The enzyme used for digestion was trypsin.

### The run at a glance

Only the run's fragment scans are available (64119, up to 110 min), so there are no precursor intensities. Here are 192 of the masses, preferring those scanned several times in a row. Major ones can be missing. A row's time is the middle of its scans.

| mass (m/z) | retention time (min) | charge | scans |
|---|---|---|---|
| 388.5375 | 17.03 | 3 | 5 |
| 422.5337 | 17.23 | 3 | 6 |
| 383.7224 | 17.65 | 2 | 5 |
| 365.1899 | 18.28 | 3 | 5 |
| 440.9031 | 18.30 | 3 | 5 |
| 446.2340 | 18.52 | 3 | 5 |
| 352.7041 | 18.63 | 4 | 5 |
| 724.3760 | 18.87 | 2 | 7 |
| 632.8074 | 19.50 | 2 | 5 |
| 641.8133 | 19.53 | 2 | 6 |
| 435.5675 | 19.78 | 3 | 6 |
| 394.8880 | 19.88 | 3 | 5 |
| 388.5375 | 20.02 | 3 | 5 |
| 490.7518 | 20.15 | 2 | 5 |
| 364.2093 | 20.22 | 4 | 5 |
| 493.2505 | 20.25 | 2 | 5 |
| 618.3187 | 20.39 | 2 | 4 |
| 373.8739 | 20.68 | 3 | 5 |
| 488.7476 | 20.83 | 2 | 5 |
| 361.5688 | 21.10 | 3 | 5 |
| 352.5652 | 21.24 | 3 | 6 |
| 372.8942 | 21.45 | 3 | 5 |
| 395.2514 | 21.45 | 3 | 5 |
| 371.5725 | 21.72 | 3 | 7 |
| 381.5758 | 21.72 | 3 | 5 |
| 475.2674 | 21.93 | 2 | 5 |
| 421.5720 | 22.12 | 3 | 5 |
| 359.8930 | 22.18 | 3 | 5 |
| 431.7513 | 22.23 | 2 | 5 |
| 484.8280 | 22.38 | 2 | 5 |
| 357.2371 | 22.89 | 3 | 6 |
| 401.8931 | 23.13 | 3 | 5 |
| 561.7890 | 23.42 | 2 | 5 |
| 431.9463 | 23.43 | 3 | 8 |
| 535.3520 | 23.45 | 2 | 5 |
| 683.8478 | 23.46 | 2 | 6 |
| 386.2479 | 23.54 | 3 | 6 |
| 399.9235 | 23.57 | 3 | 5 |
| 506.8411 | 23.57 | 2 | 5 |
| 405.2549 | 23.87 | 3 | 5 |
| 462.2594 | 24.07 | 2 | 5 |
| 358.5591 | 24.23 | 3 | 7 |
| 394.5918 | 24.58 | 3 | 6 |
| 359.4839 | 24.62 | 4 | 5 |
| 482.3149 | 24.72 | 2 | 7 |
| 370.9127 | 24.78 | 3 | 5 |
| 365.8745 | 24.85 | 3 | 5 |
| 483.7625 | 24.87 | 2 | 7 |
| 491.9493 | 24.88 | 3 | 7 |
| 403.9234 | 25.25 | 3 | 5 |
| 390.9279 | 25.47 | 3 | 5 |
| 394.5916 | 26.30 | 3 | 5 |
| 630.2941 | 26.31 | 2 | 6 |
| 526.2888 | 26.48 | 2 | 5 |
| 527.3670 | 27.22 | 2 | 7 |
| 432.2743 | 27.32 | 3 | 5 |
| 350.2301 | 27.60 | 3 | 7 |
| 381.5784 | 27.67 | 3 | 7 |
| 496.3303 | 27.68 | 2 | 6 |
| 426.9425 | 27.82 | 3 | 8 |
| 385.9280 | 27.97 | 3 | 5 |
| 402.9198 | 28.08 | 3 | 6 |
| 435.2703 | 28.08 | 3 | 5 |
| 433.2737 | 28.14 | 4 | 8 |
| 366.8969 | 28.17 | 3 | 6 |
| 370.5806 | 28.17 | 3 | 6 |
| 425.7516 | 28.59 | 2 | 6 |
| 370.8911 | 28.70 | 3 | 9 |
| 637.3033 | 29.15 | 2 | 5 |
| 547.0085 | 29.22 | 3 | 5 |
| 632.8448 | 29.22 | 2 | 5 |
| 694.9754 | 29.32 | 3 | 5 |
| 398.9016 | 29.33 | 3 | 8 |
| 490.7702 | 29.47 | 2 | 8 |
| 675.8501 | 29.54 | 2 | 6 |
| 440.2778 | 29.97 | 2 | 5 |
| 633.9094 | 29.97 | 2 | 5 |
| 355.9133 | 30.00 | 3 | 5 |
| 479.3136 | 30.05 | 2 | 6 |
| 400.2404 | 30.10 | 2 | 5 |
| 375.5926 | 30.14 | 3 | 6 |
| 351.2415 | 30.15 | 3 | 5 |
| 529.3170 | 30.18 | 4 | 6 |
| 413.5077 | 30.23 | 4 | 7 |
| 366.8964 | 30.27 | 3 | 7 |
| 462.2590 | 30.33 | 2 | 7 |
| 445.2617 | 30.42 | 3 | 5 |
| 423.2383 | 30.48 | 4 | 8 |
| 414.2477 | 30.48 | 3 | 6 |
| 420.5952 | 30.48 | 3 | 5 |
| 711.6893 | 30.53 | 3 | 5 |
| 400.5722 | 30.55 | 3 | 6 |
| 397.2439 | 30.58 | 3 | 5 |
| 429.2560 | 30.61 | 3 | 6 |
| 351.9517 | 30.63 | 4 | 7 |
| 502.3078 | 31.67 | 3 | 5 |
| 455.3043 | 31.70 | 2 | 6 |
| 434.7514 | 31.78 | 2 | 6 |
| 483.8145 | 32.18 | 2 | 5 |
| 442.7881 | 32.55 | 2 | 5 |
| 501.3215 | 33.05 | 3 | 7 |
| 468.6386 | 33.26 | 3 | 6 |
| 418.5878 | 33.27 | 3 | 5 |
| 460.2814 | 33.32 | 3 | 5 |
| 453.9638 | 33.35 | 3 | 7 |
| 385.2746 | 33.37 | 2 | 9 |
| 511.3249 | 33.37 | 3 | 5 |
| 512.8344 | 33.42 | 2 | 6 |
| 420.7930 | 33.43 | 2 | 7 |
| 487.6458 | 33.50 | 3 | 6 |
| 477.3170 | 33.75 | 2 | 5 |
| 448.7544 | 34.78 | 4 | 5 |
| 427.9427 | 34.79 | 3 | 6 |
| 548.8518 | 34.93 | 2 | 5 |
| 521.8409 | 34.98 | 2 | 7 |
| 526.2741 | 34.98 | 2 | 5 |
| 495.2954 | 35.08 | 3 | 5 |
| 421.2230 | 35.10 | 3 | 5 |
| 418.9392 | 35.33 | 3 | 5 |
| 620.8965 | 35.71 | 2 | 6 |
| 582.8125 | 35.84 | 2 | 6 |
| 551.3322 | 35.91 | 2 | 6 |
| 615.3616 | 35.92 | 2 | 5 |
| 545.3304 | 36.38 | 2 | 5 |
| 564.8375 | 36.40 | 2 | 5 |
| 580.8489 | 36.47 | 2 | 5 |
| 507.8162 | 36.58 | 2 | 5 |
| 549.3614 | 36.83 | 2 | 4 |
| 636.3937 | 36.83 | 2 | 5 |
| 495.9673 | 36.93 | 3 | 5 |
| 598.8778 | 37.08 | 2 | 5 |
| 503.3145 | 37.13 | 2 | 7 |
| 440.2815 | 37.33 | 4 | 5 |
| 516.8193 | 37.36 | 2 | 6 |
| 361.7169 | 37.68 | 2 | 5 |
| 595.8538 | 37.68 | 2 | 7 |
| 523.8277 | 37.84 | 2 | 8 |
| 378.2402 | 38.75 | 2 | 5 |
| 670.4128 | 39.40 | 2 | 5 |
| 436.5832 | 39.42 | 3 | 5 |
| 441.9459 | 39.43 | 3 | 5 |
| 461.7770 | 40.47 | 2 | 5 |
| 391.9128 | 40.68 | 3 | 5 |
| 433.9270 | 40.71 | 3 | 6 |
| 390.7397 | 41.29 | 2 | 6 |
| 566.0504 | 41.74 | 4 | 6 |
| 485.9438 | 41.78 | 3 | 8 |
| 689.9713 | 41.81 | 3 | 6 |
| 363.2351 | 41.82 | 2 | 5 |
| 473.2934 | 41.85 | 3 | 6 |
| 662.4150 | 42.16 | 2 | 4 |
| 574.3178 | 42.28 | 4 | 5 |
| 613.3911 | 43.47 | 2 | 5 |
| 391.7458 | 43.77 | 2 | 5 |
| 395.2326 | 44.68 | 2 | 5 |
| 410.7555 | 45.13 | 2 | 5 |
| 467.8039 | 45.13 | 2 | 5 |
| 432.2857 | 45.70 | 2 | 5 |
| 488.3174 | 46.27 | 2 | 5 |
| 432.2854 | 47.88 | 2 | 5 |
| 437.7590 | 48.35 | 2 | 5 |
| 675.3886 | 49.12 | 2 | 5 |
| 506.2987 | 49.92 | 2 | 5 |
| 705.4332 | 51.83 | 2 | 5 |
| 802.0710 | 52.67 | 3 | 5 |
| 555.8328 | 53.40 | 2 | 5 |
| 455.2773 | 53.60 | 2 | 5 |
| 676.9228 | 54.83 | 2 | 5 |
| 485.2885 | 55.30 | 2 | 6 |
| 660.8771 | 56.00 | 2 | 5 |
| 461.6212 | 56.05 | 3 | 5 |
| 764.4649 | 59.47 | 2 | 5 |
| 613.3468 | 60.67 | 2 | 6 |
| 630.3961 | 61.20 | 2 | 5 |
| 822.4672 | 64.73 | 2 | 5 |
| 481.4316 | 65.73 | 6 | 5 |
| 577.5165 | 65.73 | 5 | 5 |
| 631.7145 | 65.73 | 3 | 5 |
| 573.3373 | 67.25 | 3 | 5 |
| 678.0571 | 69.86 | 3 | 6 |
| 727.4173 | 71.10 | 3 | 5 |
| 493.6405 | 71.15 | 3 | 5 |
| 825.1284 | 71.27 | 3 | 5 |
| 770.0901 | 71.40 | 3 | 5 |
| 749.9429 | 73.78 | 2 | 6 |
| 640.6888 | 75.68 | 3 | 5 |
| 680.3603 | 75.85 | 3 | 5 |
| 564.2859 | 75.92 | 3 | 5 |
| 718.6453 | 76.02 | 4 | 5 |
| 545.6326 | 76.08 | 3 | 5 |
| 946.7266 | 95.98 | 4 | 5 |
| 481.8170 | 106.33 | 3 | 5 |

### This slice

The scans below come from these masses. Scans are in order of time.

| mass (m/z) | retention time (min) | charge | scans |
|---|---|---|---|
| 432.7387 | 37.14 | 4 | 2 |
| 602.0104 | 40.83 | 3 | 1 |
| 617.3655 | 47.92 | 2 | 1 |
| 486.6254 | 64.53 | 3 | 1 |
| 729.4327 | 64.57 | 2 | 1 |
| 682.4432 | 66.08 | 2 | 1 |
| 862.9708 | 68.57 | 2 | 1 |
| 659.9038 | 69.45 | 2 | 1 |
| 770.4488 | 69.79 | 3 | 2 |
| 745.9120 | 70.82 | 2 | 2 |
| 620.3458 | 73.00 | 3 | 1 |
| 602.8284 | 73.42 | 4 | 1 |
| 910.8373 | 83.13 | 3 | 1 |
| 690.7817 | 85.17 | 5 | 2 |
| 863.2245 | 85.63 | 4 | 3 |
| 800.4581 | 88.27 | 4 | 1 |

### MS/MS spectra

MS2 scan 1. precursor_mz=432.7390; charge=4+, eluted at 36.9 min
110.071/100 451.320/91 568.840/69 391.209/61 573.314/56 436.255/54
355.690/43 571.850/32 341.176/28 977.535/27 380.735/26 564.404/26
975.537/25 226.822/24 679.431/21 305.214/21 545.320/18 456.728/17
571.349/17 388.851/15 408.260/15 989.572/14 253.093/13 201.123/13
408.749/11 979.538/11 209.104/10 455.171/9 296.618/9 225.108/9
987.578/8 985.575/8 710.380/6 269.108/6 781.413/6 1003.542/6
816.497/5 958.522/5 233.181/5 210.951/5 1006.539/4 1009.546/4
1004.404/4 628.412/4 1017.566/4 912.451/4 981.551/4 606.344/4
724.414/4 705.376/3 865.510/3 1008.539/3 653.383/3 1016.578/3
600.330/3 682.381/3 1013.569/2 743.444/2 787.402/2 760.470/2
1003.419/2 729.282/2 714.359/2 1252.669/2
Best match: [TMTpro]-MHHAMHDLK[TMTpro] - very strong
Fragment annotation: 110.071 (imm. H) | 209.104 (internal-HA) | 253.093 (internal-HD) | 269.108 (internal-MH) | 305.214 (whole tag) | 355.690 (b3++) | 388.851 (b7+++) | 391.209 (b4++) | 408.260 (a1) | 408.749 (y4++) | 436.255 (b1) | 451.320 (y1) | 455.171 (internal-AMHD) | 456.728 (b5++) | 545.320 (a2) | 564.404 (y2) | 573.314 (b2) | 679.431 (y3) | 682.381 (a3) | 710.380 (b3) | 781.413 (b4) | 816.497 (y4) | 912.451 (b5)

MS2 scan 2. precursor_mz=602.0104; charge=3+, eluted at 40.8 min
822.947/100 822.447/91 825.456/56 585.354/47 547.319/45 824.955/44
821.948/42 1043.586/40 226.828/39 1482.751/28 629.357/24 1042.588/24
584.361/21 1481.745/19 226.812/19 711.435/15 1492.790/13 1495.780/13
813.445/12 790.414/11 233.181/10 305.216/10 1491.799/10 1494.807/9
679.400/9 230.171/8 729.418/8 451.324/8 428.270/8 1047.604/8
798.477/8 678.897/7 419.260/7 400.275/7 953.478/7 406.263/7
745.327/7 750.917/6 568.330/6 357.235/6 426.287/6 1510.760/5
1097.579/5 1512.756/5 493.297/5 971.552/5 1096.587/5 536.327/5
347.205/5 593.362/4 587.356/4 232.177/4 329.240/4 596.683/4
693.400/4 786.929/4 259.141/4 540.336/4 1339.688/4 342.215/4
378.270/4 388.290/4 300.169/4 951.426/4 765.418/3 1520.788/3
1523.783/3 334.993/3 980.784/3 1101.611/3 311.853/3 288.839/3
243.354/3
Best match: [TMTpro]-NK[TMTpro]YGADVTATR - strong
Fragment annotation: 259.141 (y2-NH3) | 305.216 (whole tag) | 347.205 (y3) | 419.260 (b1) | 426.287 (b2++) | 536.327 (b4++) | 547.319 (y5) | 629.357 (b6++) | 678.897 (b7++) | 679.400 (b7++ isotope) | 693.400 (y10++) | 729.418 (b8++) | 790.414 (y8) | 953.478 (y9)

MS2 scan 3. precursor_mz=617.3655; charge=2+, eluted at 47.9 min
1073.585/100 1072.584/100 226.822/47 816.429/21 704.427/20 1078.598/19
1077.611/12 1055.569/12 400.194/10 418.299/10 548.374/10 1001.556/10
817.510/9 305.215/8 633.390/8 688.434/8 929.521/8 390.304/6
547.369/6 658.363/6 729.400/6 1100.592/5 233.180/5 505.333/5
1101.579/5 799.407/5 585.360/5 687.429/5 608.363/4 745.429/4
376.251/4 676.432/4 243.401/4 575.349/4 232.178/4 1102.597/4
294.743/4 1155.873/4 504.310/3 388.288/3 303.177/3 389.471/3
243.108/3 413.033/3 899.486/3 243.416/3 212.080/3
Best match: [TMTpro]-LSAGALNQR - very strong
Fragment annotation: 303.177 (y2) | 305.215 (whole tag) | 390.304 (a1) | 400.194 (y3-NH3) | 418.299 (b1) | 505.333 (b2) | 548.374 (a3) | 608.363 (precursor-H2O++) | 633.390 (b4) | 658.363 (y6) | 676.432 (a5) | 704.427 (b5) | 729.400 (y7) | 799.407 (y8-NH3) | 816.429 (y8) | 817.510 (b6)

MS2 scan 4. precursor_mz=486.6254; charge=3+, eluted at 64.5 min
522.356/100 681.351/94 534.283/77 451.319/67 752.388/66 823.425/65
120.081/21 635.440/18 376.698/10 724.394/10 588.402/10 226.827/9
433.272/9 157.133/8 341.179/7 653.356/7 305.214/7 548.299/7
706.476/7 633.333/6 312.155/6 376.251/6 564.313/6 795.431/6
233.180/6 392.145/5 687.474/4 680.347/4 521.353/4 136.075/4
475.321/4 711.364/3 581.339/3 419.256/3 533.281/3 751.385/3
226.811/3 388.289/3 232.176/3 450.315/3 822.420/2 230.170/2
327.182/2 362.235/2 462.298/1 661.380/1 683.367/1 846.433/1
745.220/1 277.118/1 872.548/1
Best match: [TMTpro]-GGDFAALAK[TMTpro] - very strong
Fragment annotation: 120.081 (imm. F) | 305.214 (whole tag) | 362.235 (b1) | 419.256 (b2) | 451.319 (y1) | 522.356 (y2) | 534.283 (b3) | 635.440 (y3) | 653.356 (a4) | 681.351 (b4) | 706.476 (y4) | 724.394 (a5) | 752.388 (b5) | 795.431 (a6) | 823.425 (b6)

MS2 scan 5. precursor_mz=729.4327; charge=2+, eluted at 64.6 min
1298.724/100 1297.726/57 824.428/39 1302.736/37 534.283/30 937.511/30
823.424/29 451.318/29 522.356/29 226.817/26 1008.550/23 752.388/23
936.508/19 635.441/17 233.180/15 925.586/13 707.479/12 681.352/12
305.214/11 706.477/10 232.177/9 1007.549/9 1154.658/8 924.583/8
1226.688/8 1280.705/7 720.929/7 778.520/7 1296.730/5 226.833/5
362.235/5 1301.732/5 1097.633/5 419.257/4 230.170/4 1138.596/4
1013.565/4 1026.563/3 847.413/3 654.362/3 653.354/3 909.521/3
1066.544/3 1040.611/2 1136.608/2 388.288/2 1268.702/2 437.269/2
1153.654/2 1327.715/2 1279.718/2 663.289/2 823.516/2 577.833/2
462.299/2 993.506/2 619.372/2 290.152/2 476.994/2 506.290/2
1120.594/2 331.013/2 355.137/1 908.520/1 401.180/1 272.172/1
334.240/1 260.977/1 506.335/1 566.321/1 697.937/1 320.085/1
Same neutral mass as scan 4, at another charge and at about the same time. Recurring here: that scan's b3, b4, b5, b6, y1, y2, y3 and y4.
Best match: [TMTpro]-GGDFAALAK[TMTpro] - very strong
Fragment annotation: 305.214 (whole tag) | 334.240 (a1) | 362.235 (b1) | 419.257 (b2) | 451.318 (y1) | 506.290 (a3) | 522.356 (y2) | 534.283 (b3) | 635.441 (y3) | 653.354 (a4) | 681.352 (b4) | 706.477 (y4) | 752.388 (b5) | 823.424 (b6) | 908.520 (a7) | 924.583 (y6) | 936.508 (b7) | 1007.549 (b8)

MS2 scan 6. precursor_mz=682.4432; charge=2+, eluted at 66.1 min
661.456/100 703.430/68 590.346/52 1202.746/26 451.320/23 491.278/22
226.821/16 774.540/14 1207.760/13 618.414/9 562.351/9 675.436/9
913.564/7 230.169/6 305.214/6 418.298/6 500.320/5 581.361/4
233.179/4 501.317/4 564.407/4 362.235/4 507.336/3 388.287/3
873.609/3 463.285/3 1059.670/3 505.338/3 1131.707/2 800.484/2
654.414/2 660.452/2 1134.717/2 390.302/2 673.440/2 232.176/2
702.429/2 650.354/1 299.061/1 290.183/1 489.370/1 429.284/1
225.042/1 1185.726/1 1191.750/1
Best match: [TMTpro]-GEVIPLK[TMTpro] - very strong
Fragment annotation: 305.214 (whole tag) | 362.235 (b1) | 451.320 (y1) | 463.285 (a2) | 491.278 (b2) | 562.351 (a3) | 564.407 (y2) | 590.346 (b3) | 661.456 (y3) | 673.440 (precursor-H2O++) | 675.436 (a4) | 703.430 (b4) | 774.540 (y4) | 800.484 (b5) | 873.609 (y5) | 913.564 (b6)

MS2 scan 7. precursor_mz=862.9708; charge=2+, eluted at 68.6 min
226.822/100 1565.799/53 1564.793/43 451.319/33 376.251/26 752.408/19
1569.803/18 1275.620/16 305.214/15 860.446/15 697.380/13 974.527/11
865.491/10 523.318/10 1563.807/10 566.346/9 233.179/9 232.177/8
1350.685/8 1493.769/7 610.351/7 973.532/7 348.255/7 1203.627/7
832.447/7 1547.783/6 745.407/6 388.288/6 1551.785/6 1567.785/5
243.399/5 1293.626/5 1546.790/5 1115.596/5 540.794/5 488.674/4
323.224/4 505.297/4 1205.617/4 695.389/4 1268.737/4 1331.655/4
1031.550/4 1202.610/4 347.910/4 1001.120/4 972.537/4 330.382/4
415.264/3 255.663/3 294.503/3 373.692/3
Best match: [TMTpro]-AFSSYLGEDK[TMTpro] - very strong
Fragment annotation: 305.214 (whole tag) | 348.255 (a1) | 376.251 (b1) | 451.319 (y1) | 523.318 (b2) | 566.346 (y2) | 610.351 (b3) | 695.389 (y3) | 697.380 (b4) | 752.408 (y4) | 832.447 (a5) | 860.446 (b5) | 865.491 (y5) | 973.532 (b6) | 1115.596 (y7) | 1202.610 (y8)

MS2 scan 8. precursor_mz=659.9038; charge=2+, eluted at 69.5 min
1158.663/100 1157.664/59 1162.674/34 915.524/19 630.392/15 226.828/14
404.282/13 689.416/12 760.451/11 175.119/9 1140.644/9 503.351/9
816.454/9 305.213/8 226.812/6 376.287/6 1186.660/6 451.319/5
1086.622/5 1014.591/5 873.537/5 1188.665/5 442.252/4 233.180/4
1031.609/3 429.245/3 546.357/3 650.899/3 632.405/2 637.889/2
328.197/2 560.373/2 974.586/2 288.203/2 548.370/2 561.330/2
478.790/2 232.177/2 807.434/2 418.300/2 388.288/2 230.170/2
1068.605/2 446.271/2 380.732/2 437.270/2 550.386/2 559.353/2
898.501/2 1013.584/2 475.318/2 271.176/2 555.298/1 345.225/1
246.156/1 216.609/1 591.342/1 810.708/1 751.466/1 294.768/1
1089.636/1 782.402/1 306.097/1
Best match: [TMTpro]-VVGEALTGLR - very strong
Fragment annotation: 175.119 (y1) | 271.176 (y2-NH3) | 288.203 (y2) | 305.213 (whole tag) | 328.197 (y3-NH3) | 345.225 (y3) | 376.287 (a1) | 404.282 (b1) | 429.245 (y4-NH3) | 446.271 (y4) | 503.351 (b2) | 559.353 (y5) | 560.373 (b3) | 630.392 (y6) | 650.899 (precursor-H2O++) | 689.416 (b4) | 760.451 (b5) | 816.454 (y8) | 873.537 (b6) | 898.501 (y9-NH3) | 915.524 (y9) | 974.586 (b7) | 1031.609 (b8)

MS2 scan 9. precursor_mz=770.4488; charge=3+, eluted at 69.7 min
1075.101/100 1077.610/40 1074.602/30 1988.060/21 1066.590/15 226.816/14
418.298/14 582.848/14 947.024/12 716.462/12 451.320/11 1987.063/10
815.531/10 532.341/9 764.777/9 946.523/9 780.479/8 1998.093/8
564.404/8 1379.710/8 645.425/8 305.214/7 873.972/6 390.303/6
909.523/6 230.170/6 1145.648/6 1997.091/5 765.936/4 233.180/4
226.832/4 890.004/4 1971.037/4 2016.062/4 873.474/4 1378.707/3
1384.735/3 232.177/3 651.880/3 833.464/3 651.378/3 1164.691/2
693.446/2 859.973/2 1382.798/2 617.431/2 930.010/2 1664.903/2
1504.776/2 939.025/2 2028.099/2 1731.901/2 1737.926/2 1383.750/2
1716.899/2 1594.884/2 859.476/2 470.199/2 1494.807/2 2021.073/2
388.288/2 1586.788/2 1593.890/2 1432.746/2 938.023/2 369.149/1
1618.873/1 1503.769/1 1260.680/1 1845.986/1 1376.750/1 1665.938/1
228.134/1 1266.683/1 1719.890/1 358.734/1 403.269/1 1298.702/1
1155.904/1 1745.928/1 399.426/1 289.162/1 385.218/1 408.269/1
Best match: [TMTpro]-LNLAVTNDRVESELK[TMTpro] - very strong
Fragment annotation: 305.214 (whole tag) | 385.218 (internal-RVE) | 390.303 (a1) | 418.298 (b1) | 451.320 (y1) | 532.341 (b2) | 564.404 (y2) | 582.848 (y7++) | 617.431 (a3) | 645.425 (b3) | 651.378 (b9++) | 651.880 (b9++ isotope) | 693.446 (y3) | 716.462 (b4) | 764.777 (precursor-NH3+++) | 780.479 (y4) | 815.531 (b5) | 873.474 (b13++) | 873.972 (b13++ isotope) | 909.523 (y5) | 930.010 (b14++) | 946.523 (y14++) | 947.024 (y14++ isotope) | 1145.648 (b8) | 1164.691 (y7) | 1382.798 (b10-H2O) | 1494.807 (y10) | 1593.890 (y11) | 1594.884 (y11 isotope) | 1664.903 (y12) | 1745.928 (b13)

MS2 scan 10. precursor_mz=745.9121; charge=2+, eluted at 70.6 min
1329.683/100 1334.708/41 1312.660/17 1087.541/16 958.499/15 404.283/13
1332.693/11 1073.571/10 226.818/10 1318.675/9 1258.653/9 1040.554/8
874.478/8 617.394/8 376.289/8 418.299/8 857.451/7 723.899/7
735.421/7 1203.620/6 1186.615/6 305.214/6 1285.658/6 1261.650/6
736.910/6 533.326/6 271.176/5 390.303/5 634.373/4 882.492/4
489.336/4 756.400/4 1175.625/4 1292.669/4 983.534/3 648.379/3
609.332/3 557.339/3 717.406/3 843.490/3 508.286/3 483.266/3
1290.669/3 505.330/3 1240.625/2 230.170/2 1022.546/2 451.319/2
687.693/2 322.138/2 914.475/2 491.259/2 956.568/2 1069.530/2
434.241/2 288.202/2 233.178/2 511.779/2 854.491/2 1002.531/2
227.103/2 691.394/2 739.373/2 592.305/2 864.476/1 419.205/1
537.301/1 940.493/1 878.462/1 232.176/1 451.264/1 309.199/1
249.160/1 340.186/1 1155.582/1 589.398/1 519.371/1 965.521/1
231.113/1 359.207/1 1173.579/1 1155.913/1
Best match: [TMTpro]-VETTFTGYLR - very strong
Fragment annotation: 271.176 (y2-NH3) | 288.202 (y2) | 305.214 (whole tag) | 322.138 (internal-TGY) | 376.289 (a1) | 404.283 (b1) | 434.241 (y3-NH3) | 451.264 (y3) | 491.259 (y4-NH3) | 505.330 (a2) | 508.286 (y4) | 533.326 (b2) | 592.305 (y5-NH3) | 609.332 (y5) | 634.373 (b3) | 717.406 (b4-H2O) | 735.421 (b4) | 736.910 (precursor-H2O++) | 739.373 (y6-NH3) | 756.400 (y6) | 854.491 (a5) | 857.451 (y7) | 864.476 (b5-H2O) | 882.492 (b5) | 940.493 (y8-H2O) | 958.499 (y8) | 965.521 (b6-H2O) | 983.534 (b6) | 1022.546 (b7-H2O) | 1040.554 (b7) | 1069.530 (y9-H2O) | 1087.541 (y9) | 1175.625 (a8) | 1203.620 (b8)

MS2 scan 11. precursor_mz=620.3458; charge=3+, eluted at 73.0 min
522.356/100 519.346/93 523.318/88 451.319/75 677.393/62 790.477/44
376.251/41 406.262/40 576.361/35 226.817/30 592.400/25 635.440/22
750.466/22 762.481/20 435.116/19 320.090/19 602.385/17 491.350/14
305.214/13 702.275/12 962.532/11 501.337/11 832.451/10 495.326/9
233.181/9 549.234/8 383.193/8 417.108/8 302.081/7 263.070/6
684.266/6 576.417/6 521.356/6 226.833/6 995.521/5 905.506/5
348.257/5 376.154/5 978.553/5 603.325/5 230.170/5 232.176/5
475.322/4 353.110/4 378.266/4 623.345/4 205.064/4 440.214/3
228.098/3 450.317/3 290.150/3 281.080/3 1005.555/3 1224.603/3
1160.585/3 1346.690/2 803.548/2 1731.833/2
Best match: [TMTpro]-AFPGLN[Deamidated]GM[Oxidation]DLAK[TMTpro] - very strong
Fragment annotation: 205.064 (internal-GM[Oxidation]) | 263.070 (internal-M[Oxidation]D) | 305.214 (whole tag) | 320.090 (internal-N[Deamidated]GM[Oxidation]) | 348.257 (a1) | 376.154 (internal-M[Oxidation]DL) | 376.251 (b1) | 383.193 (internal-PGLN[Deamidated]) | 435.116 (internal-N[Deamidated]GM[Oxidation]D) | 440.214 (internal-PGLN[Deamidated]G) | 451.319 (y1) | 495.326 (a2) | 522.356 (y2) | 523.318 (b2) | 635.440 (y3) | 677.393 (b4) | 750.466 (y4) | 762.481 (a5) | 790.477 (b5) | 905.506 (b6) | 962.532 (b7) | 1005.555 (y7-CH4SO) | 1160.585 (b9-CH4SO)

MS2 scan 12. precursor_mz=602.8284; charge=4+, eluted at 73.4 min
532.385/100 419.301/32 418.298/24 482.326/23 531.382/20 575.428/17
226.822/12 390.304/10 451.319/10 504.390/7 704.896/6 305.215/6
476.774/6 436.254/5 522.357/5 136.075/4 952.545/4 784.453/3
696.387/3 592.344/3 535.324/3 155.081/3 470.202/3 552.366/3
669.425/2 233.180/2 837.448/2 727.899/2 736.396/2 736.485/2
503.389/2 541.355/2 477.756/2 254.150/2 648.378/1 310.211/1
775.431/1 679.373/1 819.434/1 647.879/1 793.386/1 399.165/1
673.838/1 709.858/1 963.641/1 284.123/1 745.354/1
Best match: [TMTpro]-MVGSGTYNSEDPLVLPIRR - very strong
Fragment annotation: 136.075 (imm. Y) | 305.215 (whole tag) | 436.254 (b1) | 482.326 (y8++) | 535.324 (b2) | 541.355 (y4) | 592.344 (b3) | 647.879 (y11++) | 648.378 (y11++ isotope) | 679.373 (b4) | 696.387 (y12-NH3++) | 704.896 (y12++) | 736.396 (b5) | 736.485 (y6-NH3) | 819.434 (b6-H2O) | 837.448 (b6) | 963.641 (y8)

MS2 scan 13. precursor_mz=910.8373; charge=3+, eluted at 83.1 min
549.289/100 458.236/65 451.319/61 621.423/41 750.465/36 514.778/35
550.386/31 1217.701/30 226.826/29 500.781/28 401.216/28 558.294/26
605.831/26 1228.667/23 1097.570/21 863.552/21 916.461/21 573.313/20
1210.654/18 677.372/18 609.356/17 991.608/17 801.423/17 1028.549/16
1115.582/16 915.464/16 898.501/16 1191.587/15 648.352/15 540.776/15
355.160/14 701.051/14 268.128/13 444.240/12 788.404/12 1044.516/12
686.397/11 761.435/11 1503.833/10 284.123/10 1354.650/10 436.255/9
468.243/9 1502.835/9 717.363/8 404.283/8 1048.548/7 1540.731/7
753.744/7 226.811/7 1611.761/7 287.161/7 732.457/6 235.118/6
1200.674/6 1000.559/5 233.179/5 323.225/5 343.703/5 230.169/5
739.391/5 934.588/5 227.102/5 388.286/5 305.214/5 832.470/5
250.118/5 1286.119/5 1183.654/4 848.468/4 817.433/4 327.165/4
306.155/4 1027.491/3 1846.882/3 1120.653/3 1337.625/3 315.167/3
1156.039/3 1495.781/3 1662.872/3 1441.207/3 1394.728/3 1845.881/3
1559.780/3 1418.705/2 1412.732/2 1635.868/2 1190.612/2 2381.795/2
Best match: [TMTpro]-MHLDNISLPSTPEGALEAVK[TMTpro] - very strong
Fragment annotation: 227.102 (internal-PE) | 284.123 (internal-PEG) | 287.161 (b2++) | 305.214 (whole tag) | 315.167 (internal-NIS) | 343.703 (b3++) | 355.160 (internal-PEGA) | 401.216 (b4++) | 436.255 (b1) | 451.319 (y1) | 458.236 (b5++) | 468.243 (internal-PEGAL) | 514.778 (b6++) | 549.289 (b7-H2O++) | 550.386 (y2) | 558.294 (b7++) | 573.313 (b2) | 605.831 (b8-H2O++) | 609.356 (y9++) | 621.423 (y3) | 686.397 (b3) | 732.457 (y4-H2O) | 750.465 (y4) | 801.423 (b4) | 863.552 (y5) | 915.464 (b5) | 934.588 (y6) | 991.608 (y7) | 1000.559 (a6) | 1028.549 (b6) | 1097.570 (b7-H2O) | 1115.582 (b7) | 1120.653 (y8) | 1200.674 (y9-NH3) | 1210.654 (b8-H2O) | 1217.701 (y9) | 1228.667 (b8) | 1394.728 (b10-H2O) | 1495.781 (b11-H2O) | 1502.835 (y12) | 1503.833 (y12 isotope)

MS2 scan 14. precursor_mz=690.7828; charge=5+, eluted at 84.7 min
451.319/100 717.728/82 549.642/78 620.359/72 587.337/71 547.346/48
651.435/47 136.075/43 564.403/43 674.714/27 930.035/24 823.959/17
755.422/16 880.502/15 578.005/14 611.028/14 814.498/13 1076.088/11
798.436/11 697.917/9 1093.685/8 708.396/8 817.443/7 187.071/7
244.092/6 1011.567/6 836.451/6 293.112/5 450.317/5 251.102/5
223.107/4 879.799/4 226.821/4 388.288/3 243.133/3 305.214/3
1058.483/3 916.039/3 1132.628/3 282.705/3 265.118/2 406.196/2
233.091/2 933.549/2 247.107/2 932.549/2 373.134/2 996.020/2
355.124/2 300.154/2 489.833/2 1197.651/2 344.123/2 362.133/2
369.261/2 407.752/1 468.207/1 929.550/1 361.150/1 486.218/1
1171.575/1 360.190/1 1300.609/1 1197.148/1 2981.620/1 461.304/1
Best match: [TMTpro]-K[TMTpro]LQDPFGHDLVYELEGGEYSLK[TMTpro] - very strong
Fragment annotation: 136.075 (imm. Y) | 187.071 (internal-EG) | 223.107 (internal-YS-CO) | 233.091 (internal-YS-H2O) | 243.133 (internal-EL) | 244.092 (internal-QD) | 251.102 (internal-YS) | 265.118 (internal-YE-CO) | 282.705 (y2++) | 293.112 (internal-YE) | 300.154 (internal-LEG) | 305.214 (whole tag) | 369.261 (b1++) | 373.134 (internal-EGGE) | 406.196 (internal-YEL) | 407.752 (y4++) | 451.319 (y1) | 489.833 (b3++) | 547.346 (b4++) | 549.642 (b9+++) | 564.403 (y2) | 587.337 (b10+++) | 620.359 (b11+++) | 651.435 (y3) | 674.714 (b12+++) | 697.917 (b7++) | 717.728 (b13+++) | 755.422 (b14+++) | 798.436 (b15+++) | 814.498 (y4) | 817.443 (b16+++) | 823.959 (b9++) | 836.451 (b17+++) | 880.502 (b10++) | 930.035 (b11++) | 1011.567 (b12++) | 1076.088 (b13++) | 1093.685 (b4) | 1132.628 (b14++) | 1197.148 (b15++) | 1197.651 (b15++ isotope)

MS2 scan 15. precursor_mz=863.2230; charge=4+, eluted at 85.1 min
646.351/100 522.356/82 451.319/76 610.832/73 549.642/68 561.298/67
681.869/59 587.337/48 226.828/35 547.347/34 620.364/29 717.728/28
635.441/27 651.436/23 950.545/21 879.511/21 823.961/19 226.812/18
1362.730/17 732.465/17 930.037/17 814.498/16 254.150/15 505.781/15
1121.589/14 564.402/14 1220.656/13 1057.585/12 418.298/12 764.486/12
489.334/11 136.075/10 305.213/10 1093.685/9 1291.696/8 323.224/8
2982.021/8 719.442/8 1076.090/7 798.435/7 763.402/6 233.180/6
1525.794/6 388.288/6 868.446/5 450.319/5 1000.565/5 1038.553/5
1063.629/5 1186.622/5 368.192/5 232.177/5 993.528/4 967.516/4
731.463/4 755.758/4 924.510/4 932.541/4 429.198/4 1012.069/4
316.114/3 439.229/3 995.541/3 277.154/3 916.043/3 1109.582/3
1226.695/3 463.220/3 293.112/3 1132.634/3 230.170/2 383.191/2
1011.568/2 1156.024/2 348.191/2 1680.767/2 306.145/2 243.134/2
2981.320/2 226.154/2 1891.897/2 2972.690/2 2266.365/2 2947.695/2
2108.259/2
The same neutral mass as scan 14, at another charge and at about the same time. Shared peaks include scan 14's b13++, b13+++, b14++, b15+++, y1, y2, y3 and y4.
Best match: [TMTpro]-K[TMTpro]LQDPFGHDLVYELEGGEYSLK[TMTpro] - strong
Fragment annotation: 136.075 (imm. Y) | 305.213 (whole tag) | 429.198 (internal-ELEG) | 451.319 (y1) | 547.347 (b4++) | 549.642 (b9+++) | 564.402 (y2) | 587.337 (b10+++) | 620.364 (b11+++) | 651.436 (y3) | 717.728 (b13+++) | 798.435 (b15+++) | 814.498 (y4) | 823.961 (b9++) | 930.037 (b11++) | 1000.565 (y6) | 1011.568 (b12++) | 1012.069 (b12++ isotope) | 1057.585 (y7) | 1076.090 (b13++) | 1093.685 (b4) | 1132.634 (b14++) | 1186.622 (y8)

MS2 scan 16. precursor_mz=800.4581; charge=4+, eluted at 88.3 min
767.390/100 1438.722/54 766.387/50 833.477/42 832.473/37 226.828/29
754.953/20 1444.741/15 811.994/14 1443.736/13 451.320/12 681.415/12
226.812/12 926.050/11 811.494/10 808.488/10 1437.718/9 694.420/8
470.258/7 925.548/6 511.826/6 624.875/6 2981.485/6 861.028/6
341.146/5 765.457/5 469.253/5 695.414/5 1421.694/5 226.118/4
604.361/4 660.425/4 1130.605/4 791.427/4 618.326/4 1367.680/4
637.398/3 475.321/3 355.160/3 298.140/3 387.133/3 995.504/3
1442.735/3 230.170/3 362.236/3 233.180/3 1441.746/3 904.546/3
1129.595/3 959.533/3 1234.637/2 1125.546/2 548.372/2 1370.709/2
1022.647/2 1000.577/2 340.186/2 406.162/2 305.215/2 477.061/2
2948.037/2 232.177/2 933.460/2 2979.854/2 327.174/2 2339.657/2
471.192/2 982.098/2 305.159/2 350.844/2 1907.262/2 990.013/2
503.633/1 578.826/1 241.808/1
Best match: [TMTpro]-GEK[TMTpro]VPELFIVELPQDEAGWK[TMTpro] at M+2 - very strong
Fragment annotation: 305.215 (whole tag) | 362.236 (b1) | 451.320 (y1) | 511.826 (b4++) | 624.875 (b6++) | 637.398 (y2) | 681.415 (b7++) | 694.420 (y3) | 754.953 (b8++) | 765.457 (y4) | 811.494 (b9++) | 811.994 (b9++ isotope) | 861.028 (b10++) | 925.548 (b11++) | 926.050 (b11++ isotope) | 982.098 (b12++) | 1022.647 (b4) | 1234.637 (y8)

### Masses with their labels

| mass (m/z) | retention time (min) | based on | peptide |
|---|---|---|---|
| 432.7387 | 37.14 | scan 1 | [TMTpro]-MHHAMHDLK[TMTpro] |
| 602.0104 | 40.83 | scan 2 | [TMTpro]-NK[TMTpro]YGADVTATR |
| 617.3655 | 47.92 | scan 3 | [TMTpro]-LSAGALNQR |
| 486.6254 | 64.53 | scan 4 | [TMTpro]-GGDFAALAK[TMTpro] |
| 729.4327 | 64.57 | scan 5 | [TMTpro]-GGDFAALAK[TMTpro] |
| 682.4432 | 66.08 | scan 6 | [TMTpro]-GEVIPLK[TMTpro] |
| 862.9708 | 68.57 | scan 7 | [TMTpro]-AFSSYLGEDK[TMTpro] |
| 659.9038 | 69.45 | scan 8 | [TMTpro]-VVGEALTGLR |
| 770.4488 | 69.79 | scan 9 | [TMTpro]-LNLAVTNDRVESELK[TMTpro] |
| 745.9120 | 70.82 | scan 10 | [TMTpro]-VETTFTGYLR |
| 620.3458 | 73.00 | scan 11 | [TMTpro]-AFPGLN[Deamidated]GM[Oxidation]DLAK[TMTpro] |
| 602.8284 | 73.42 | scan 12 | [TMTpro]-MVGSGTYNSEDPLVLPIRR |
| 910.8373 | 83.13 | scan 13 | [TMTpro]-MHLDNISLPSTPEGALEAVK[TMTpro] |
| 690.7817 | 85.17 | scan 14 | [TMTpro]-K[TMTpro]LQDPFGHDLVYELEGGEYSLK[TMTpro] |
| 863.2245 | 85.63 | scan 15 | [TMTpro]-K[TMTpro]LQDPFGHDLVYELEGGEYSLK[TMTpro] |
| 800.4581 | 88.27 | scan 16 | [TMTpro]-GEK[TMTpro]VPELFIVELPQDEAGWK[TMTpro] at M+2 |